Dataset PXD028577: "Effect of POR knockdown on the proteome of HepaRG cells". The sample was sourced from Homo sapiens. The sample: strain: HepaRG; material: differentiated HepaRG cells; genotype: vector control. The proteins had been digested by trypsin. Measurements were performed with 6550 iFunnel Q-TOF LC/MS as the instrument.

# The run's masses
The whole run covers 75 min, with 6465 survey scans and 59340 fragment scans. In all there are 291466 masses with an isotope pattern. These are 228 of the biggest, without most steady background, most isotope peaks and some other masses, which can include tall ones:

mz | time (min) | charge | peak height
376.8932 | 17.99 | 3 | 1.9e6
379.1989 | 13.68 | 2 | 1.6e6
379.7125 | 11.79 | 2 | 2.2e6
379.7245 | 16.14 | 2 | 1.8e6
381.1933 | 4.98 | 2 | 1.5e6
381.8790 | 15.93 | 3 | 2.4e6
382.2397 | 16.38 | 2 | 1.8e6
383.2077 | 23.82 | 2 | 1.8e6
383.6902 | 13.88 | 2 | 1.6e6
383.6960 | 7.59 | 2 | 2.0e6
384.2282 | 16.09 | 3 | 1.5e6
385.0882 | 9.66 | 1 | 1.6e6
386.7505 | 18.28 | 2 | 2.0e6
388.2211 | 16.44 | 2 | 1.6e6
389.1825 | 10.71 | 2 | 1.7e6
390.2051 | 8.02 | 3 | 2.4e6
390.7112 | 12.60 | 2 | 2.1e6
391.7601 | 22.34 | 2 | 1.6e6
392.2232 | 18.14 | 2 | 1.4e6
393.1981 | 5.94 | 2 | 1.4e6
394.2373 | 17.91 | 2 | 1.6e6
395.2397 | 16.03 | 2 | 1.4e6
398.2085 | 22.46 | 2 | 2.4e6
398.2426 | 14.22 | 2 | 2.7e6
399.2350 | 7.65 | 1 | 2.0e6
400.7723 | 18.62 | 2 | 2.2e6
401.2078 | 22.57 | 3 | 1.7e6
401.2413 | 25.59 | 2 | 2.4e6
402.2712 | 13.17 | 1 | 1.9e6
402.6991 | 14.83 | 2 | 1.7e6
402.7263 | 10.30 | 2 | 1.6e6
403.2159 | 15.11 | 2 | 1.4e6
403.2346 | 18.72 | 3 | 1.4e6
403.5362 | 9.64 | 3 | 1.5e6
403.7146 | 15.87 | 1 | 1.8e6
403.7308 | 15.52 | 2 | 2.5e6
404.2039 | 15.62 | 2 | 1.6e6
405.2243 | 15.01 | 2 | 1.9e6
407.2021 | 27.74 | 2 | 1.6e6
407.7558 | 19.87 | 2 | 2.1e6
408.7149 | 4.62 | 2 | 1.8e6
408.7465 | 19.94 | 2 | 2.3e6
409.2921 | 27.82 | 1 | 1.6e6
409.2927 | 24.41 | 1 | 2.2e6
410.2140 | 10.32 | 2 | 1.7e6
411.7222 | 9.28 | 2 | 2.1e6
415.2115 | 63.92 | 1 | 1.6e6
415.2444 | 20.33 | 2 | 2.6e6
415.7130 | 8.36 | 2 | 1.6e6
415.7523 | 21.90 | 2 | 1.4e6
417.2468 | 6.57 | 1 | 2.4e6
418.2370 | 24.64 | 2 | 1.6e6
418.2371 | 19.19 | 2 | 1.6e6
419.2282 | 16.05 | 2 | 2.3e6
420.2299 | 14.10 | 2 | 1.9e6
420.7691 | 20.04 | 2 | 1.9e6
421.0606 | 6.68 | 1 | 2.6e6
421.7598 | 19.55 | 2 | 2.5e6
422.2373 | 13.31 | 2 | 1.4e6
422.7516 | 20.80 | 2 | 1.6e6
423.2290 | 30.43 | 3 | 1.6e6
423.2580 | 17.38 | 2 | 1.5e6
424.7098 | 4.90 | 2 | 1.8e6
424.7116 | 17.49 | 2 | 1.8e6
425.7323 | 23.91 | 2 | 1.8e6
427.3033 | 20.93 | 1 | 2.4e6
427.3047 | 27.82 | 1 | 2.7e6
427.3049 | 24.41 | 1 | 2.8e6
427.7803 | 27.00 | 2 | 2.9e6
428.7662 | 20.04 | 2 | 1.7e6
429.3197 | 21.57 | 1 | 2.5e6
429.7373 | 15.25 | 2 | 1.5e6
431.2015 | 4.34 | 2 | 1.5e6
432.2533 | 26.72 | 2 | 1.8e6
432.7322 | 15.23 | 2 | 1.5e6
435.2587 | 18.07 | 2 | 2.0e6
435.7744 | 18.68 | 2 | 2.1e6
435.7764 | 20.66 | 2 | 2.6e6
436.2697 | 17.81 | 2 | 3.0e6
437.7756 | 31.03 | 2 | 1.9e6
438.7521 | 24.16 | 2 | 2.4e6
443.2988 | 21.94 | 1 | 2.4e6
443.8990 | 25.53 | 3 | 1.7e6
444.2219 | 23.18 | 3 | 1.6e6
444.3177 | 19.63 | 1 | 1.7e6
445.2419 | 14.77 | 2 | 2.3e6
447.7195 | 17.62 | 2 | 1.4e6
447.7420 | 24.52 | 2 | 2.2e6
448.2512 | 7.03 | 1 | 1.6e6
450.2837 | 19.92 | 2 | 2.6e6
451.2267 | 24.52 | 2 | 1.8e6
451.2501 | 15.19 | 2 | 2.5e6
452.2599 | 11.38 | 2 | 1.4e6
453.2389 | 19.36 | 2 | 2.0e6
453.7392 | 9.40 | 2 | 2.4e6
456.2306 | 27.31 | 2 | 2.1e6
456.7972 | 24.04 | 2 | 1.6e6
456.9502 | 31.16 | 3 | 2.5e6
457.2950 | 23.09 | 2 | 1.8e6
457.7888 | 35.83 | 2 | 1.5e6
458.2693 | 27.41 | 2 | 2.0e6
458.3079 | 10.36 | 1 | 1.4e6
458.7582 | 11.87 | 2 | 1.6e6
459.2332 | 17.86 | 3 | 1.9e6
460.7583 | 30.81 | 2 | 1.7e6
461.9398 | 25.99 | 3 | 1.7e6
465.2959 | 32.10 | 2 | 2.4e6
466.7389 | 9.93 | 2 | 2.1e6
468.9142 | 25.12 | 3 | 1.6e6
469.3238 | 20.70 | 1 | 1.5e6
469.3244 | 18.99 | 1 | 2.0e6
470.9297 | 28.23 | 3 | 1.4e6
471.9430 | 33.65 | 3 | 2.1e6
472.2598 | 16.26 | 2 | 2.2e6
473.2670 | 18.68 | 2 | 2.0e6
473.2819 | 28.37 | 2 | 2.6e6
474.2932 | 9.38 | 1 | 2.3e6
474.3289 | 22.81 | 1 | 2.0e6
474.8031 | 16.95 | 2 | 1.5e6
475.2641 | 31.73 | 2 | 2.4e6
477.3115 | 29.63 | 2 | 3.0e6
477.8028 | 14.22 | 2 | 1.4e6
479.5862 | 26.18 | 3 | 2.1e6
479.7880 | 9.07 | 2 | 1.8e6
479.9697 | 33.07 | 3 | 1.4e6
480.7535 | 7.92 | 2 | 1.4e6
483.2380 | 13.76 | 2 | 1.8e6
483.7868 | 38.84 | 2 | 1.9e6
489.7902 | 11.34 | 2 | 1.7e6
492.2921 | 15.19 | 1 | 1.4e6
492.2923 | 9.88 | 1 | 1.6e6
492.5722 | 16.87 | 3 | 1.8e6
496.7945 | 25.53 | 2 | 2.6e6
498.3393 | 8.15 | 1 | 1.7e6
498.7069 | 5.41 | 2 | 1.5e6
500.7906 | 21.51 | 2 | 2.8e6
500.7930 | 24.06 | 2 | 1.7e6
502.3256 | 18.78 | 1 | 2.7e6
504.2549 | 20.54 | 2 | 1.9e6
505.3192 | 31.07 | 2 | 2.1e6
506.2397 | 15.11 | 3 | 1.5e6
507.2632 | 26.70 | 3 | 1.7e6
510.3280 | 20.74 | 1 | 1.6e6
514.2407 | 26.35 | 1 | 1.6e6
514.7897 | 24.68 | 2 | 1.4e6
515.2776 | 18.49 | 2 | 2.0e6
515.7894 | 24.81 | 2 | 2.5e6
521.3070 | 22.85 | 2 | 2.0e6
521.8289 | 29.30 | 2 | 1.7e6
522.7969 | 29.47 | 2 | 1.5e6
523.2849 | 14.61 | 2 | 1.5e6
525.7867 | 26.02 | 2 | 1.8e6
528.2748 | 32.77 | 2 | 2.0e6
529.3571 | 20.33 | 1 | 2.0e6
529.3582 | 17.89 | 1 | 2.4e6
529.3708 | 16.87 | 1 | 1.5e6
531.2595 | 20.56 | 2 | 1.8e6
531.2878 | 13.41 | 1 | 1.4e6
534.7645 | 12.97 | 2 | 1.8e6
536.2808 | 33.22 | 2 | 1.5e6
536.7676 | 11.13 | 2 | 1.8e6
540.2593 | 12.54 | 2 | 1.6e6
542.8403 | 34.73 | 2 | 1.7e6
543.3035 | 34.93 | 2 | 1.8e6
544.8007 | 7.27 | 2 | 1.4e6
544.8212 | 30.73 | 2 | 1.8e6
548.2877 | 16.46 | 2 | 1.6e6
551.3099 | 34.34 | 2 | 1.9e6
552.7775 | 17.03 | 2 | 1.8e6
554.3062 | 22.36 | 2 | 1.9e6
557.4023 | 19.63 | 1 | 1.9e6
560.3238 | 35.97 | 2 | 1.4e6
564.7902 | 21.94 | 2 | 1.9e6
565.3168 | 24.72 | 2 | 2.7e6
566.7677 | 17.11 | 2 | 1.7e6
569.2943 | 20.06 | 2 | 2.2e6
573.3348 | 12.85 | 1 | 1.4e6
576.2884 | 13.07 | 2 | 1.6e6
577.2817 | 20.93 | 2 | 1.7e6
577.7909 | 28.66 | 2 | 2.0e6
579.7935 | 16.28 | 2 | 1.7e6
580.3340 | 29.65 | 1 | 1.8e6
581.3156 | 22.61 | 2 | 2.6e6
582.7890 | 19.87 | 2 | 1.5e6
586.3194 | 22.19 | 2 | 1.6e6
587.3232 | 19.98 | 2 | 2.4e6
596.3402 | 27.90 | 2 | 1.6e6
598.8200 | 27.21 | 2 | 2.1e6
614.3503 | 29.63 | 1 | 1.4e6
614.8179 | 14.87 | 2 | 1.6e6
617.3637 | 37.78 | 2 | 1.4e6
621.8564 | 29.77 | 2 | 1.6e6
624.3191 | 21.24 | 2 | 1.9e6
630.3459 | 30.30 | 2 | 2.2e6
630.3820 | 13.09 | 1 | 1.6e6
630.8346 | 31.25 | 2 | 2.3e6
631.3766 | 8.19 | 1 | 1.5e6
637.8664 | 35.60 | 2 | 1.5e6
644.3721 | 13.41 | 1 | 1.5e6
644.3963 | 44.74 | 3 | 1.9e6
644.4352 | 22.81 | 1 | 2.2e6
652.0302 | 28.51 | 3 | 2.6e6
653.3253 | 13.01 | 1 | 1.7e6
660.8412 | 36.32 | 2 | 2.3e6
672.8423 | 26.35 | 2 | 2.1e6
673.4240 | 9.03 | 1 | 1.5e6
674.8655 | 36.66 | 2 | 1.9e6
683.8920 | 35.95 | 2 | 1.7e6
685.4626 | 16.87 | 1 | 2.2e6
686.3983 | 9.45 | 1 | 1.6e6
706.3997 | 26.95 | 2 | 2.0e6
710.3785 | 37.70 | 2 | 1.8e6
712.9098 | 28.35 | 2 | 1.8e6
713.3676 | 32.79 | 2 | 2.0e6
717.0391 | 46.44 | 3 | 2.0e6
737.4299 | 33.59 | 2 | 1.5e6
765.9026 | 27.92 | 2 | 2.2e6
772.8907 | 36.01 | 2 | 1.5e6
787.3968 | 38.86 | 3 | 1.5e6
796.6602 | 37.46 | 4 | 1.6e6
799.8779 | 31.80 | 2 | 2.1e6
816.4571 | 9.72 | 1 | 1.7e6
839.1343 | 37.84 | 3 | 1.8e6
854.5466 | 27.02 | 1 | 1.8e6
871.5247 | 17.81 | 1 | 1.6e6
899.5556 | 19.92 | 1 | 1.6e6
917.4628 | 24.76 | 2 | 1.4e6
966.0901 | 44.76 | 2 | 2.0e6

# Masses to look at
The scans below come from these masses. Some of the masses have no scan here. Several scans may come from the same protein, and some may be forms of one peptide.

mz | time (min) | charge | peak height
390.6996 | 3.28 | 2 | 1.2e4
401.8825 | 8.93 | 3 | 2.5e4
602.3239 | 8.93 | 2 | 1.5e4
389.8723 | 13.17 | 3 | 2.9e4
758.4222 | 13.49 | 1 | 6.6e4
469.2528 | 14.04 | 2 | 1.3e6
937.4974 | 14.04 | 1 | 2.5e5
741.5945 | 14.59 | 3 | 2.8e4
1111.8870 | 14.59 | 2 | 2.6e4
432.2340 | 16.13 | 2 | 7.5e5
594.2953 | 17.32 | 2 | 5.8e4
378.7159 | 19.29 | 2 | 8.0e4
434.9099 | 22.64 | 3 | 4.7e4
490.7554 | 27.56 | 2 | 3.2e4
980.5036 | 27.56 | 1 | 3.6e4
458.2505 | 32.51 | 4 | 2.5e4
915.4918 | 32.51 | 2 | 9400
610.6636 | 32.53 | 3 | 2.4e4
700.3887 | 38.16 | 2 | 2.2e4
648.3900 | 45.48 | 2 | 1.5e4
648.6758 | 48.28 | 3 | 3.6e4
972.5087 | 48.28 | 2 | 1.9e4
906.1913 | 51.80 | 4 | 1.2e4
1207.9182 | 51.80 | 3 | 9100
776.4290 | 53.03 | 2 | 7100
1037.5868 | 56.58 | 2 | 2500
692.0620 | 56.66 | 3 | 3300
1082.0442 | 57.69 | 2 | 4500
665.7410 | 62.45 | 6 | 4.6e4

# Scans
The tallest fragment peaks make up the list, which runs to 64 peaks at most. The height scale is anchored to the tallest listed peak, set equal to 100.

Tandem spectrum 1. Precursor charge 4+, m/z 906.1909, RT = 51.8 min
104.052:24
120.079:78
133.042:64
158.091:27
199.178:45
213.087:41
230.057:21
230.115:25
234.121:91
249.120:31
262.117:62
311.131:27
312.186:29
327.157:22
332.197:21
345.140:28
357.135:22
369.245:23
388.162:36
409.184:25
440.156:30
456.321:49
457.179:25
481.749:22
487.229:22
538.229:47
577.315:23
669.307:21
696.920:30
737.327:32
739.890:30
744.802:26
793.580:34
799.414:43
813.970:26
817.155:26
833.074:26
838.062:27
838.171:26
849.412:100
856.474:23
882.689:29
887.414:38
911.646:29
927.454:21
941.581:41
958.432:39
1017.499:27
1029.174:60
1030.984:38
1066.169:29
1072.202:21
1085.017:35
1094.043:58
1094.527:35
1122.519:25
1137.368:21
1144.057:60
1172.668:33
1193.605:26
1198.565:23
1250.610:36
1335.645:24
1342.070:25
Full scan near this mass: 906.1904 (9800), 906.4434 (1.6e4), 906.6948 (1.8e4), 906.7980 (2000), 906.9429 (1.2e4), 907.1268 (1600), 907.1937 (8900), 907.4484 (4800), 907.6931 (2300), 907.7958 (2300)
Peptide matches:
* NFFEPTLLC(+57.02)NVTQDMLC(+57.02)THEETFGPLAPVIK: 90%
Fragment assignments: 849.412: b7, 234.121: a2, 120.079: immonium F, 133.042: immonium C(cam), 262.117: b2, 1144.057: y20^2, 456.321: y4, 538.229: b4, 941.581: y9, 887.414: y23^3, 1250.610: y22^2, 388.162: internal-LC(+57.02)N, 1085.017: y19-17^2, 1094.527: a9, 345.140: internal-TQD, 1193.605: y21^2, 409.184: b3, 1122.519: b9, 104.052: immonium M, 1335.645: b11, 369.245: y7^2, 487.229: internal-LC(+57.02)NV

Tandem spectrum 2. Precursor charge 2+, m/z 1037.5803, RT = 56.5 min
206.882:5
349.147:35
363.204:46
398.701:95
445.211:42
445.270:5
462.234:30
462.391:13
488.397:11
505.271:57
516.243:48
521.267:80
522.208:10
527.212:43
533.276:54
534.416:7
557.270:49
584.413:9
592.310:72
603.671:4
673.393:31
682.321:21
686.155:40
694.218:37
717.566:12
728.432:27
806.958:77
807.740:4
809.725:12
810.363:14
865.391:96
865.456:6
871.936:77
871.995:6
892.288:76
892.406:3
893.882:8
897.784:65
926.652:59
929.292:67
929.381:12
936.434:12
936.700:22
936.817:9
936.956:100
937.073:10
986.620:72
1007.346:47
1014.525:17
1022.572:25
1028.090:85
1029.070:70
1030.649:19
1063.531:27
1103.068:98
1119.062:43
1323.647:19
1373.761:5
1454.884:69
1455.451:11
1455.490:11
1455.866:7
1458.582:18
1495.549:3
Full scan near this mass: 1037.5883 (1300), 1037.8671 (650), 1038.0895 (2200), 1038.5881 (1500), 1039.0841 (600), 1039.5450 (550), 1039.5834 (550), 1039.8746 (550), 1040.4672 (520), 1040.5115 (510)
Peptide matches:
* ANYLASPPLVIAYAIAGTIR: 90%
Fragment assignments: 1029.070: prec-17^2, 1454.884: y14, 533.276: b5, 516.243: b5-17, 445.211: b4-17, 349.147: b3, 462.234: b4, 1373.761: b13

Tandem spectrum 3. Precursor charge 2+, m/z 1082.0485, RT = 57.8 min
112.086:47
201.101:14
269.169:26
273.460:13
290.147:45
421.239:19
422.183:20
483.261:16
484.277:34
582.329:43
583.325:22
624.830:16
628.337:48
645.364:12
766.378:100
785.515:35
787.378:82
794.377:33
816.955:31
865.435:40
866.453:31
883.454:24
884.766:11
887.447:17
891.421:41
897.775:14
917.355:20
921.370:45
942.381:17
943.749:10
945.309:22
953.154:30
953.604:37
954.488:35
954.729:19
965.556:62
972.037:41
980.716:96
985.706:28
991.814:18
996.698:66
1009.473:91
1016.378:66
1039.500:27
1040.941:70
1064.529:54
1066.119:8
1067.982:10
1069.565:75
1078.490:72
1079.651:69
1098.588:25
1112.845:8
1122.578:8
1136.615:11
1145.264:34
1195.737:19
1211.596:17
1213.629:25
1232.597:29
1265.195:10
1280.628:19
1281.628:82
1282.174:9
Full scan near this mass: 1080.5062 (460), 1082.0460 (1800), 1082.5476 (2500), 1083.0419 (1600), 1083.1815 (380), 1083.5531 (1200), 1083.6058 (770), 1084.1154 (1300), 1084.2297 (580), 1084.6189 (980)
Peptide matches:
* C(+39.99)LLLVDSVASLGGTPLYMDR: 35%
* anything else: 65%
Fragment assignments: 766.378: b7-18, 1009.473: y9, 112.086: immonium R-17, 290.147: y2, 582.329: b5, 865.435: b8-18, 954.488: b9, 794.377: y6, 883.454: b8, 1280.628: y12, 483.261: b4, 1136.615: b11-18

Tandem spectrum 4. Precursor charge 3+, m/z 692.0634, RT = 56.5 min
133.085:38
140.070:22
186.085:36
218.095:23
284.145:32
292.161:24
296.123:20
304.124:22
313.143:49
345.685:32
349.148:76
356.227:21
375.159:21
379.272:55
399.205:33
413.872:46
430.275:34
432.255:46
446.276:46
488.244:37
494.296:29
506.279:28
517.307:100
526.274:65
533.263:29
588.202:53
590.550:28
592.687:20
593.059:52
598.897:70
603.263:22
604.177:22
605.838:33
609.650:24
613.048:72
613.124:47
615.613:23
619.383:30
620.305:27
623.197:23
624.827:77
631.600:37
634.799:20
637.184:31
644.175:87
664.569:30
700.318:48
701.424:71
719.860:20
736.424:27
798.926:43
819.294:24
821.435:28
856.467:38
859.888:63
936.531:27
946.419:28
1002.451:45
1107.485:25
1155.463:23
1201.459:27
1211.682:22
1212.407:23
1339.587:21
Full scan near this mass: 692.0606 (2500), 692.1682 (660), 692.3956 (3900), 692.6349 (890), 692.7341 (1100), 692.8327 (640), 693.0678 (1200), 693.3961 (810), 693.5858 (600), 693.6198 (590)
Peptide matches:
* ANYLASPPLVIAYAIAGTIR: 90%
Fragment assignments: 517.307: y5, 349.148: b3, 701.424: y7, 700.318: b7-17, 446.276: y4, 186.085: b2, 533.263: b5, 620.305: b6, 936.531: y18-17^2, 603.263: b6-17

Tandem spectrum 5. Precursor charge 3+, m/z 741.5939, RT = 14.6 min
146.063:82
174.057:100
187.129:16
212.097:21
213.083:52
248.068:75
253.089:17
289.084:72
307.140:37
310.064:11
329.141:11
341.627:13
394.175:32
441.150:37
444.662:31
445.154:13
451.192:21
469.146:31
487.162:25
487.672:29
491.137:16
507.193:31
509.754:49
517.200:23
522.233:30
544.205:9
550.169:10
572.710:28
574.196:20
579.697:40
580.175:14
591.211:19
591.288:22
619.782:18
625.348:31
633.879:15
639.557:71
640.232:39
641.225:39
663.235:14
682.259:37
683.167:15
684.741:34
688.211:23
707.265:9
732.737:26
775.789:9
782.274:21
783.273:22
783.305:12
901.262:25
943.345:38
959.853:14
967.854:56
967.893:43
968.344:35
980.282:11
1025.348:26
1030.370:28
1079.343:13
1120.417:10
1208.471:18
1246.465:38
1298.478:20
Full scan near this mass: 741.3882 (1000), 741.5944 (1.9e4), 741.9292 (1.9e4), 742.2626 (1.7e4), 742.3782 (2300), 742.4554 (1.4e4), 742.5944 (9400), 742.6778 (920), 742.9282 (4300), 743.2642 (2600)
Peptide matches:
* (+42.01)-MDPNC(+57.02)SC(+57.02)ATGGSC(+57.02)TC(+57.02)AGSC(+57.02)K: 99%
Fragment assignments: 174.057: b1, 146.063: a1, 289.084: b2, 967.854: y18^2, 943.345: y8, 307.140: y2, 682.259: y6, 394.175: y3, 522.233: y5, 572.710: y11^2, 1030.370: y9, 1025.348: y19^2, 782.274: y15^2, 451.192: y4, 1298.478: y13-18, 1079.343: b9, 783.305: y7, 544.205: y10^2

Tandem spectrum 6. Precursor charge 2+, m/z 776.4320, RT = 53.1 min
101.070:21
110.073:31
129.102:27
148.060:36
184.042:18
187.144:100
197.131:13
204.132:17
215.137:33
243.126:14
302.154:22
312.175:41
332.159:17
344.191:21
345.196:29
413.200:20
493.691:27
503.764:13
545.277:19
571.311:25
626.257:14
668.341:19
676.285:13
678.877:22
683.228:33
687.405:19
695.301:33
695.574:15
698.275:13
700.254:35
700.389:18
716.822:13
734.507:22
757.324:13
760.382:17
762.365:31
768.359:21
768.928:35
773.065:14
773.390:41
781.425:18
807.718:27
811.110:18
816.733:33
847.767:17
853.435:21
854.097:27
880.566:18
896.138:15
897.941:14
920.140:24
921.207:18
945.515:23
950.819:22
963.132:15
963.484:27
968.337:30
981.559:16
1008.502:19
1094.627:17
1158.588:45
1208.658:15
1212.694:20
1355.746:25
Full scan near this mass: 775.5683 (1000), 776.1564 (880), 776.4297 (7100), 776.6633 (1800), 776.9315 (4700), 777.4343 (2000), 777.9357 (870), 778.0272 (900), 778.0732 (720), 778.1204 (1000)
Peptide matches:
* PVFGGILSLINEHR: 65%
* anything else: 35%
Fragment assignments: 312.175: y2, 110.073: immonium H, 1355.746: y12, 571.311: b6, 344.191: b3, 668.341: y5, 781.425: y6, 1094.627: y9, 981.559: y8, 1208.658: y11, 197.131: b2

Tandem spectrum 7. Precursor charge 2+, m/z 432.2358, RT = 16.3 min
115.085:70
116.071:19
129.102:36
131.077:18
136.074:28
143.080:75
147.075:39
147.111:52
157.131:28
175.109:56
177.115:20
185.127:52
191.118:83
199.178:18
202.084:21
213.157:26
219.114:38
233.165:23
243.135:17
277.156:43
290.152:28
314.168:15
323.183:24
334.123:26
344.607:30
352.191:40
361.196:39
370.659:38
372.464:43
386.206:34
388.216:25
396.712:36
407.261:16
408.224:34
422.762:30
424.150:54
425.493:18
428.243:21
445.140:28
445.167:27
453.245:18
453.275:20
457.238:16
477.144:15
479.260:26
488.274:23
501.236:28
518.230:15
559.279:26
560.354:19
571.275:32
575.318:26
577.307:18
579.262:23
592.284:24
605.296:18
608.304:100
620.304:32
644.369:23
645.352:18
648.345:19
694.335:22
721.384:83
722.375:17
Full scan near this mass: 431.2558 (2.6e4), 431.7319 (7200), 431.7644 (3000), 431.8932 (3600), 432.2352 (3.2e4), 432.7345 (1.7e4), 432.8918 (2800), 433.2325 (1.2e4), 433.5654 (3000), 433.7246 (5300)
Peptide matches:
* AAIEAFNK: 99%
Fragment assignments: 608.304: y5, 721.384: y6, 143.080: b2, 115.085: a2, 147.111: y1, 352.191: y6-18^2, 361.196: y6^2, 396.712: y7^2, 129.102: y1-18, 408.224: y3, 479.260: y4, 314.168: internal-AIE

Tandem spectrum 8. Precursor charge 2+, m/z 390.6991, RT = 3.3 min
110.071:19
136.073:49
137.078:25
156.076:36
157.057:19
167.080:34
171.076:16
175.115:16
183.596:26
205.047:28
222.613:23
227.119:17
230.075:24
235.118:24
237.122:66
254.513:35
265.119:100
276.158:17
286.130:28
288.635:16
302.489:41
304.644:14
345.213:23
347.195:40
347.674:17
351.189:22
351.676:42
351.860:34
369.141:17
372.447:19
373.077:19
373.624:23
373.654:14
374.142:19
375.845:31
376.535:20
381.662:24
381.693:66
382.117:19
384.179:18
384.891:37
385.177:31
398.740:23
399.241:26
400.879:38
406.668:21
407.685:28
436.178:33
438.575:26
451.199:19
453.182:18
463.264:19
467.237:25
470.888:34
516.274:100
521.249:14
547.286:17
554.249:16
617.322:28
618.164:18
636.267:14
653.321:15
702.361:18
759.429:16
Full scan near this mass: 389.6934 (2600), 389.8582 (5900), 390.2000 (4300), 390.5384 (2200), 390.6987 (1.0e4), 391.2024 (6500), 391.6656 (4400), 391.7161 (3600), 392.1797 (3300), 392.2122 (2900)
Peptide matches:
* YTGNPTK: 85%
* anything else: 15%
Fragment assignments: 265.119: b2, 516.274: y5, 237.122: a2, 381.693: prec-18^2, 136.073: immonium Y, 436.178: b4, 617.322: y6, 345.213: y3

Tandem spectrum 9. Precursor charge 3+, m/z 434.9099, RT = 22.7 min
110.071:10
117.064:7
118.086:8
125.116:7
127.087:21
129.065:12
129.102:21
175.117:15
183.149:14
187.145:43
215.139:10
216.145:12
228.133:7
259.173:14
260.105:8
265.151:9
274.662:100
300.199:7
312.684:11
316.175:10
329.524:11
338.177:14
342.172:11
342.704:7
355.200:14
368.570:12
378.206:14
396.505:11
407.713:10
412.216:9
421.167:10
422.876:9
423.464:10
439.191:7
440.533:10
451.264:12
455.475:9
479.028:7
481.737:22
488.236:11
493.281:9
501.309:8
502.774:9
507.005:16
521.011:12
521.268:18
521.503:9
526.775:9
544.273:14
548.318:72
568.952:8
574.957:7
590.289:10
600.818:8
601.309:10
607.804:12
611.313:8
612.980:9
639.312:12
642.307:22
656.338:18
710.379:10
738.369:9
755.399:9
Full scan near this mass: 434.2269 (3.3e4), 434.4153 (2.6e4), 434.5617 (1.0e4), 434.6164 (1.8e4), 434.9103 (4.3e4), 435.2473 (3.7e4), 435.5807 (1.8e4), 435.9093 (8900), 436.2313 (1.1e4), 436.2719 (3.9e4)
Peptide matches:
* AGAVEK(+43.01)GVPLYR: 60%
* (+43.01)-AGAVEKGVPLYR: 15%
* anything else: 25%
Too few site-determining ions to place the modification firmly.
Fragment assignments, taking the likeliest candidate: 274.662: y4^2, 548.318: y4, 656.338: b7, 175.117: y1, 338.177: y2, 378.206: b8^2, 451.264: y3, 129.065: b2, 639.312: b7-17, 502.774: y8^2, 755.399: b8, 738.369: b8-17, 228.133: internal-GAV

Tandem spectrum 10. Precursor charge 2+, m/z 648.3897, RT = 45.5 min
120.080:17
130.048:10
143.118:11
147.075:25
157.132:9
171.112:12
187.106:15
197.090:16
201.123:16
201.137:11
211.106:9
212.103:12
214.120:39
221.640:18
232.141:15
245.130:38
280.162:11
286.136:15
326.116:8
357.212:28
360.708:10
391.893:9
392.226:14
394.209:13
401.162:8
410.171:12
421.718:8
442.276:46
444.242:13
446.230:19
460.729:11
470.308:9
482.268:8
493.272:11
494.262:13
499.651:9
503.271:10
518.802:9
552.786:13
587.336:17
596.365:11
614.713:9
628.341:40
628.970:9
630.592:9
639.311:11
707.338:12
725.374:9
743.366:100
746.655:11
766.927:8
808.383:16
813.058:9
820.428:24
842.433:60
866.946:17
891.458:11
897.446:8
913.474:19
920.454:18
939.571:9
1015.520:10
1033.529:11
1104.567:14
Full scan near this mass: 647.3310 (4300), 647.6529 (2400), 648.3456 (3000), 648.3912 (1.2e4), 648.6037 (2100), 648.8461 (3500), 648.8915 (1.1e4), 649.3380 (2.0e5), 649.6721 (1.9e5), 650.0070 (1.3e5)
Peptide matches:
* IMIPLK(+43.01)ISPLQ: 40%
* anything else: 60%
Fragment assignments: 245.130: b2, 357.212: y3, 147.075: y1, 444.242: y4, 130.048: y1-17, 939.571: b8, 518.802: b9^2

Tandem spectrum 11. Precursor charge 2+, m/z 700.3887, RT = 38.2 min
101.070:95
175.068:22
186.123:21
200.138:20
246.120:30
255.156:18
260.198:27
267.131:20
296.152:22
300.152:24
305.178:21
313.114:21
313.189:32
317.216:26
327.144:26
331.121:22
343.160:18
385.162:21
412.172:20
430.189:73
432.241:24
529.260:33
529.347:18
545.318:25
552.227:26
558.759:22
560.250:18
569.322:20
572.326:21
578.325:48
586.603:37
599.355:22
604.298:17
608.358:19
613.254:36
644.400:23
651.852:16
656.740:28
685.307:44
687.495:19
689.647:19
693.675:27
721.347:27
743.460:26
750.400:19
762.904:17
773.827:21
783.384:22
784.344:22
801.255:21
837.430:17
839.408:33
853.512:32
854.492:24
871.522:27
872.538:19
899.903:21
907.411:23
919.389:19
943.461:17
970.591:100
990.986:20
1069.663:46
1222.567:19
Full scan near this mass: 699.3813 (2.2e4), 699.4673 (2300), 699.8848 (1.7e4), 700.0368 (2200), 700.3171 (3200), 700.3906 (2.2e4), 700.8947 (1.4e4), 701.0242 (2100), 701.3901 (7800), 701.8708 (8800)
Peptide matches:
* DSQVVQVVLDGLK: 90%
Fragment assignments: 970.591: y9, 101.070: immonium Q, 430.189: b4, 1069.663: y10, 529.260: b5, 853.512: y8-18, 260.198: y2, 871.522: y8, 317.216: y3, 743.460: y7, 545.318: y5, 432.241: y4, 854.492: y8-17, 644.400: y6, 331.121: b3, 175.068: a2, 599.355: y11^2, 313.114: b3-18, 837.430: b8-18

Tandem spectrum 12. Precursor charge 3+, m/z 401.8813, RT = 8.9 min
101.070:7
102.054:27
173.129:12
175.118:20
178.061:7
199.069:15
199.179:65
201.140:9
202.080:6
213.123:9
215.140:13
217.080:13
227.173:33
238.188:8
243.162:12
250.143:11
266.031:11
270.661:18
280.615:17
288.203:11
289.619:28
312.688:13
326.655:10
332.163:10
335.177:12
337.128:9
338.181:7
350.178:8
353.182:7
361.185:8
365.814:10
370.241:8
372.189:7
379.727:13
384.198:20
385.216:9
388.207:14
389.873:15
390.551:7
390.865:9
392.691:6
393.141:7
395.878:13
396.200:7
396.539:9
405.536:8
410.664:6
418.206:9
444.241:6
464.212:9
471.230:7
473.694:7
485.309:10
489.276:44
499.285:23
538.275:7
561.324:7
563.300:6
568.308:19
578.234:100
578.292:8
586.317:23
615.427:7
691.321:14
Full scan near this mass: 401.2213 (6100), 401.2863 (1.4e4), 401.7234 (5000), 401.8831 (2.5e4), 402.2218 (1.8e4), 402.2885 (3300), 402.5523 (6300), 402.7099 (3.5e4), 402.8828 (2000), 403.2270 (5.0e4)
Peptide matches:
* GWRVSTVNER: 90%
Fragment assignments: 102.054: immonium E, 586.317: b5, 499.285: b4, 175.118: y1, 568.308: b5-18, 395.878: prec-18^3, 335.177: b6-18^2, 250.143: b4^2, 418.206: y3, 396.539: prec-17^3 M+1, 353.182: y6^2, 396.200: prec-17^3

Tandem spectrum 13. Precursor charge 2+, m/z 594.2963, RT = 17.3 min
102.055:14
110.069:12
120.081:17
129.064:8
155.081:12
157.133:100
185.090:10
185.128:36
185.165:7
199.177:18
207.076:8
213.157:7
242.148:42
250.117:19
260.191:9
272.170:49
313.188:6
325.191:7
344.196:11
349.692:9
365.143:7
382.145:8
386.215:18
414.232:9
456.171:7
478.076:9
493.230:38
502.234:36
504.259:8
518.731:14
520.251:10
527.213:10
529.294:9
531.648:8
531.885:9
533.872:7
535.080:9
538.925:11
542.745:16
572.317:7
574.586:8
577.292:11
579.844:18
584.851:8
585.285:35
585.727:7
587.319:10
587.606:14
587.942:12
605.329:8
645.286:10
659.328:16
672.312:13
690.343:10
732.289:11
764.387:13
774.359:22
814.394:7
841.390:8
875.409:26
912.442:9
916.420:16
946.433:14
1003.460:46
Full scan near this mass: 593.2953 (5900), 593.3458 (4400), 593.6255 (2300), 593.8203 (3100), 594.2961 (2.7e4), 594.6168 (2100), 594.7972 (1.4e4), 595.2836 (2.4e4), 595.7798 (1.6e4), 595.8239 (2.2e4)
Peptide matches:
* ALGATDC(+57.02)LNPR: 99%
Fragment assignments: 157.133: a2, 272.170: y2, 1003.460: y9, 242.148: b3, 493.230: y9-18^2, 185.128: b2, 502.234: y9^2, 585.285: prec-18^2, 875.409: y7, 774.359: y6, 386.215: y3, 659.328: y5, 916.420: b9, 946.433: y8, 414.232: b5, 313.188: b4

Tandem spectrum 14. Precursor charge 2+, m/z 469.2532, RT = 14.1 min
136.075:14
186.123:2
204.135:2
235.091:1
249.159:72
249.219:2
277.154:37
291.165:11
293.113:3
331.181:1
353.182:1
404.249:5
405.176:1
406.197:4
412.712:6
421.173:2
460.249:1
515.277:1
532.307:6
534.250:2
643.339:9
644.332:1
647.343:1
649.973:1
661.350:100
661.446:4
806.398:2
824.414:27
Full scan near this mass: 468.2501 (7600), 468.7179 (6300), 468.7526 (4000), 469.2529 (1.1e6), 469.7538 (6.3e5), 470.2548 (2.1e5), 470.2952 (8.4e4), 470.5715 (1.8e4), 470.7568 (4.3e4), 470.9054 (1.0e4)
Peptide matches:
* LYEQLSGK: 99%
Fragment assignments: 661.350: y6, 249.159: a2, 277.154: b2, 824.414: y7, 136.075: immonium Y, 291.165: y3, 643.339: y6-18, 412.712: y7^2, 532.307: y5, 404.249: y4, 406.197: b3, 293.113: internal-YE, 186.123: y2-18, 204.135: y2, 534.250: b4, 421.173: internal-YEQ, 806.398: y7-18, 515.277: y5-17, 331.181: y6^2, 647.343: b5, 460.249: prec-18^2

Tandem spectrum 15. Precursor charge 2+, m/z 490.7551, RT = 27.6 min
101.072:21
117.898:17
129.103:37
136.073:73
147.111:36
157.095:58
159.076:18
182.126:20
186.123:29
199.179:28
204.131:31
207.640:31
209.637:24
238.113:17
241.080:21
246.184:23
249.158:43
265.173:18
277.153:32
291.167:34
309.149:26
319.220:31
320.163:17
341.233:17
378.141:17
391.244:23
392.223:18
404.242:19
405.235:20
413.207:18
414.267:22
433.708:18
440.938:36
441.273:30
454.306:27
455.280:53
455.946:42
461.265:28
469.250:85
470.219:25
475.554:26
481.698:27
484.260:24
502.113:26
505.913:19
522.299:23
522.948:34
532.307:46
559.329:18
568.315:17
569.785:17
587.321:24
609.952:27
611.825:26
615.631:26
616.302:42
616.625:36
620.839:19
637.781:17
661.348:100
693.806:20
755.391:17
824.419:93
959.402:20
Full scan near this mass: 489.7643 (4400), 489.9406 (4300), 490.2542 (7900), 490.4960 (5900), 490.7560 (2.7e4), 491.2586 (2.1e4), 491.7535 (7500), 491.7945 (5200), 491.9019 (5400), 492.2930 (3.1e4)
Compared with scan 14, this peptide measures about 43.00 Da heavier. Recurring here: scan 14's y2, y3, y5, y6 and y7. Moved by the same mass: scan 14's b2 to 320.163.
Peptide matches:
* (+43.01)-LYEQLSGK: 90%
Fragment assignments: 661.348: y6, 824.419: y7, 136.073: immonium Y, 157.095: b1, 532.307: y5, 129.103: a1, 147.111: y1, 291.167: y3, 204.131: y2, 186.123: y2-18, 101.072: immonium Q, 320.163: b2

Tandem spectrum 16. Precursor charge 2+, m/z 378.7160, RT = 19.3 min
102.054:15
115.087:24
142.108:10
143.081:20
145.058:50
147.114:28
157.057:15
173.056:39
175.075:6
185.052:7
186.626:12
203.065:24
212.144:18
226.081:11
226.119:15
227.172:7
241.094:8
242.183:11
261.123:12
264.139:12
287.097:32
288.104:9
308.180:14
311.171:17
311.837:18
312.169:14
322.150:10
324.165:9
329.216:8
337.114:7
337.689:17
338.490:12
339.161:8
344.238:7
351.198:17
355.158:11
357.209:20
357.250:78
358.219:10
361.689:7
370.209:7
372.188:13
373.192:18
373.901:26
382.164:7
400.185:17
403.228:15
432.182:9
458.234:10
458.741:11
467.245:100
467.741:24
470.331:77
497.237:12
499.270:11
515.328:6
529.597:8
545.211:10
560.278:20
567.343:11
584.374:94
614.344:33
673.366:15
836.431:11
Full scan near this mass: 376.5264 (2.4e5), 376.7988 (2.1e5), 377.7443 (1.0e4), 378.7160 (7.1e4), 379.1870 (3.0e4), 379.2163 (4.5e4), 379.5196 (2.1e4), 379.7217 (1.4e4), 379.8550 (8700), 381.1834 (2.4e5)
Peptide matches:
* GDNIPKI: 75%
* anything else: 25%
Fragment assignments: 584.374: y5, 357.250: y3, 470.331: y4, 145.058: a2, 173.056: b2, 287.097: b3, 400.185: b4, 372.188: a4, 497.237: b5, 567.343: y5-17, 370.209: prec-17^2

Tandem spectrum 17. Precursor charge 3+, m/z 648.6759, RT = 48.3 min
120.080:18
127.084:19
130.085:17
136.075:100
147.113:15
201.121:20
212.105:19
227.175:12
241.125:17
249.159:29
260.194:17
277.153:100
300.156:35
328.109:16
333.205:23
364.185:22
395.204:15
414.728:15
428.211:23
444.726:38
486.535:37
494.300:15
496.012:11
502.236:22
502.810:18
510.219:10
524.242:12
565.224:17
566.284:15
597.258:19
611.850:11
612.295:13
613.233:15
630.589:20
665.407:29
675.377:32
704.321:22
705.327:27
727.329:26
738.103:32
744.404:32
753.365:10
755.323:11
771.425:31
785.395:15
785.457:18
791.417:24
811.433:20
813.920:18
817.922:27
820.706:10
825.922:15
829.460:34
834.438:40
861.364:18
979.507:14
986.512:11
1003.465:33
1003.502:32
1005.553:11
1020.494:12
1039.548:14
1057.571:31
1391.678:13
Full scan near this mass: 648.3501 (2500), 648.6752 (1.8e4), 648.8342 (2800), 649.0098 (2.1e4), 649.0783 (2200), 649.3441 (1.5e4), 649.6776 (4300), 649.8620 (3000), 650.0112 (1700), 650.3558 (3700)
Peptide matches:
* YISPDQLADLYK(+43.01)SFIK: 90%
Fragment assignments: 136.075: immonium Y, 277.153: b2, 834.438: y14^2, 300.156: internal-LAD, 1003.465: b9, 665.407: y5, 249.159: a2, 333.205: y5^2, 428.211: internal-DQLA, 704.321: b6, 364.185: b3, 811.433: y6-17, 120.080: immonium F, 260.194: y2, 130.085: y1-17, 494.300: y4, 147.113: y1, 825.922: y14-17^2, 414.728: y6^2, 1039.548: y8-17, 611.850: y10-18^2

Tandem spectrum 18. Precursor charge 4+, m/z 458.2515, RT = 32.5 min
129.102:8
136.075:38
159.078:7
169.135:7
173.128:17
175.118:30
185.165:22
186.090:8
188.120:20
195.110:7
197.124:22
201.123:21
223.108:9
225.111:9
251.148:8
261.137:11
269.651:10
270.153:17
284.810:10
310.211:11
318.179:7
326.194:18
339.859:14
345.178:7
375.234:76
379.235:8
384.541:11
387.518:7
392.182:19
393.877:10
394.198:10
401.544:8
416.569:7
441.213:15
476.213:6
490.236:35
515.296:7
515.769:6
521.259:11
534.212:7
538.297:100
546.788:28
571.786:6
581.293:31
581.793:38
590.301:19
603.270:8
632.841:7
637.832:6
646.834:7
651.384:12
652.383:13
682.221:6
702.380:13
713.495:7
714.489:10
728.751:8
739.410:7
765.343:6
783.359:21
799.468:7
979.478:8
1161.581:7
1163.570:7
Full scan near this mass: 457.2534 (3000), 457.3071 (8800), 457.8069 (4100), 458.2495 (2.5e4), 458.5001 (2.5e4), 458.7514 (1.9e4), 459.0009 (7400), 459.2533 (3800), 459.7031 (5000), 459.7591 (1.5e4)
Peptide matches:
* MYHHTIPVISLYSLR: 90%
Fragment assignments: 538.297: y4, 375.234: y3, 581.793: b10-18^2 M+1, 136.075: immonium Y, 490.236: b8^2, 581.293: b10-18^2, 175.118: y1, 546.788: b9^2, 201.123: internal-IS, 783.359: b6, 188.120: y3^2, 590.301: b10^2, 392.182: b6^2, 326.194: y5^2, 173.128: internal-IS-28, 651.384: y5, 261.137: y4-17^2, 310.211: internal-IPV, 269.651: y4^2, 979.478: b8, 1161.581: b10-18, 646.834: b11^2, 765.343: b6-18, 637.832: b11-18^2

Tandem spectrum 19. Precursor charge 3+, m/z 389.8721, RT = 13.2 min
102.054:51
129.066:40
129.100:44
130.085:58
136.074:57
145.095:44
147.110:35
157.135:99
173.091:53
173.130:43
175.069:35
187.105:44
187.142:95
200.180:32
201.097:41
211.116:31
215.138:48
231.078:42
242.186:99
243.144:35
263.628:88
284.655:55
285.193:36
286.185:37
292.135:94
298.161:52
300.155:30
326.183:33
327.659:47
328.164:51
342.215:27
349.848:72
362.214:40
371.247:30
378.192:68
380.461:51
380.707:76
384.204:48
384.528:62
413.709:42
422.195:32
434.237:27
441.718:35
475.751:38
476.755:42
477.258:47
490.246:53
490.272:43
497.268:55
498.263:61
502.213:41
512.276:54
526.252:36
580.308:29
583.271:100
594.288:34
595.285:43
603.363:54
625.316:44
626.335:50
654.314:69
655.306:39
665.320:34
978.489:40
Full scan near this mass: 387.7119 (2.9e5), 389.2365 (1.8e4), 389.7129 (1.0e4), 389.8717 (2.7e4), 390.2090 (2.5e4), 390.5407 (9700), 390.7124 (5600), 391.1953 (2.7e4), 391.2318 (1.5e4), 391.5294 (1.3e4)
Peptide matches:
* TAIGK(+43.01)AGYTDK: 80%
* (+43.01)-TAIGKAGYTDK: 5%
* anything else: 15%
Too few site-determining ions to place the modification firmly.
Fragment assignments, taking the likeliest candidate: 583.271: y5, 292.135: y5^2, 263.628: y4^2, 654.314: y6, 498.263: y9^2, 130.085: y1-17, 136.074: immonium Y, 497.268: b5-17, 284.655: b6-17^2, 173.091: b2, 327.659: y6^2, 145.095: a2, 129.100: y1-18, 978.489: y9-17, 526.252: y4, 441.718: y8^2, 342.215: internal-IGK(+43.01)

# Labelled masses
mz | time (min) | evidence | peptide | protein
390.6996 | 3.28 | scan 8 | YTGNPTK | PCYOX1
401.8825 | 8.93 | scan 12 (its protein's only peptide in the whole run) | GWRVSTVNER | MTMR11 (rests on one peptide)
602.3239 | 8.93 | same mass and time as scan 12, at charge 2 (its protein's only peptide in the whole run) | GWRVSTVNER | MTMR11 (rests on one peptide)
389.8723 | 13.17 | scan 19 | TAIGK(+43.01)AGYTDK (site uncertain) | ENO1
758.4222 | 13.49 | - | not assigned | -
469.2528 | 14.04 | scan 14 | LYEQLSGK | PEBP1
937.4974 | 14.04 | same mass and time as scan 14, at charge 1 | LYEQLSGK | PEBP1
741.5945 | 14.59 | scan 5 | (+42.01)-MDPNC(+57.02)SC(+57.02)ATGGSC(+57.02)TC(+57.02)AGSC(+57.02)K | MT1E
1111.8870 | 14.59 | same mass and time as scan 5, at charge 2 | (+42.01)-MDPNC(+57.02)SC(+57.02)ATGGSC(+57.02)TC(+57.02)AGSC(+57.02)K | MT1E
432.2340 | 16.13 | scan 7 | AAIEAFNK | SRP68
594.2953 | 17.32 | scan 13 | ALGATDC(+57.02)LNPR | ADH4
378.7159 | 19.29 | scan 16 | GDNIPKI (uncertain) | NHLRC3, if the peptide is right
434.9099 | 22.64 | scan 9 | AGAVEK(+43.01)GVPLYR (uncertain) | ENO1, if the peptide is right
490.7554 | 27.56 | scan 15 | (+43.01)-LYEQLSGK | PEBP1
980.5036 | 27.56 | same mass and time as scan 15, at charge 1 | (+43.01)-LYEQLSGK | PEBP1
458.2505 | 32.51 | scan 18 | MYHHTIPVISLYSLR | AGXT
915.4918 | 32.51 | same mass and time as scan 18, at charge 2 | MYHHTIPVISLYSLR | AGXT
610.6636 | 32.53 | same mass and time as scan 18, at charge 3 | MYHHTIPVISLYSLR | AGXT
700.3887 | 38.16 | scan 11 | DSQVVQVVLDGLK | KPNA3
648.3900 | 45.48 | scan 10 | IMIPLK(+43.01)ISPLQ (only a guess) | NIPSNAP1, if the peptide is right
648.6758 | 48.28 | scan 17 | YISPDQLADLYK(+43.01)SFIK | ENO1
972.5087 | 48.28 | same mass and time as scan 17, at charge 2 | YISPDQLADLYK(+43.01)SFIK | ENO1
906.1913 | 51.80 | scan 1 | NFFEPTLLC(+57.02)NVTQDMLC(+57.02)THEETFGPLAPVIK | ALDH5A1
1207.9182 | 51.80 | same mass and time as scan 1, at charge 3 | NFFEPTLLC(+57.02)NVTQDMLC(+57.02)THEETFGPLAPVIK | ALDH5A1
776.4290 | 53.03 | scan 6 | PVFGGILSLINEHR (uncertain) | TPP1, if the peptide is right
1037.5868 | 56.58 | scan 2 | ANYLASPPLVIAYAIAGTIR | ACO1
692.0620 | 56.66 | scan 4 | ANYLASPPLVIAYAIAGTIR | ACO1
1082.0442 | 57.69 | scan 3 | C(+39.99)LLLVDSVASLGGTPLYMDR (only a guess) | AGXT, if the peptide is right
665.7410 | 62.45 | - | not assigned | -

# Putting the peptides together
- Scans 17 and 19: 2 peptides of Alpha-enolase (ENO1, P06733). These scans cover residues 229-239 and 270-285 of its 434 residues. Scan 9 may belong here too.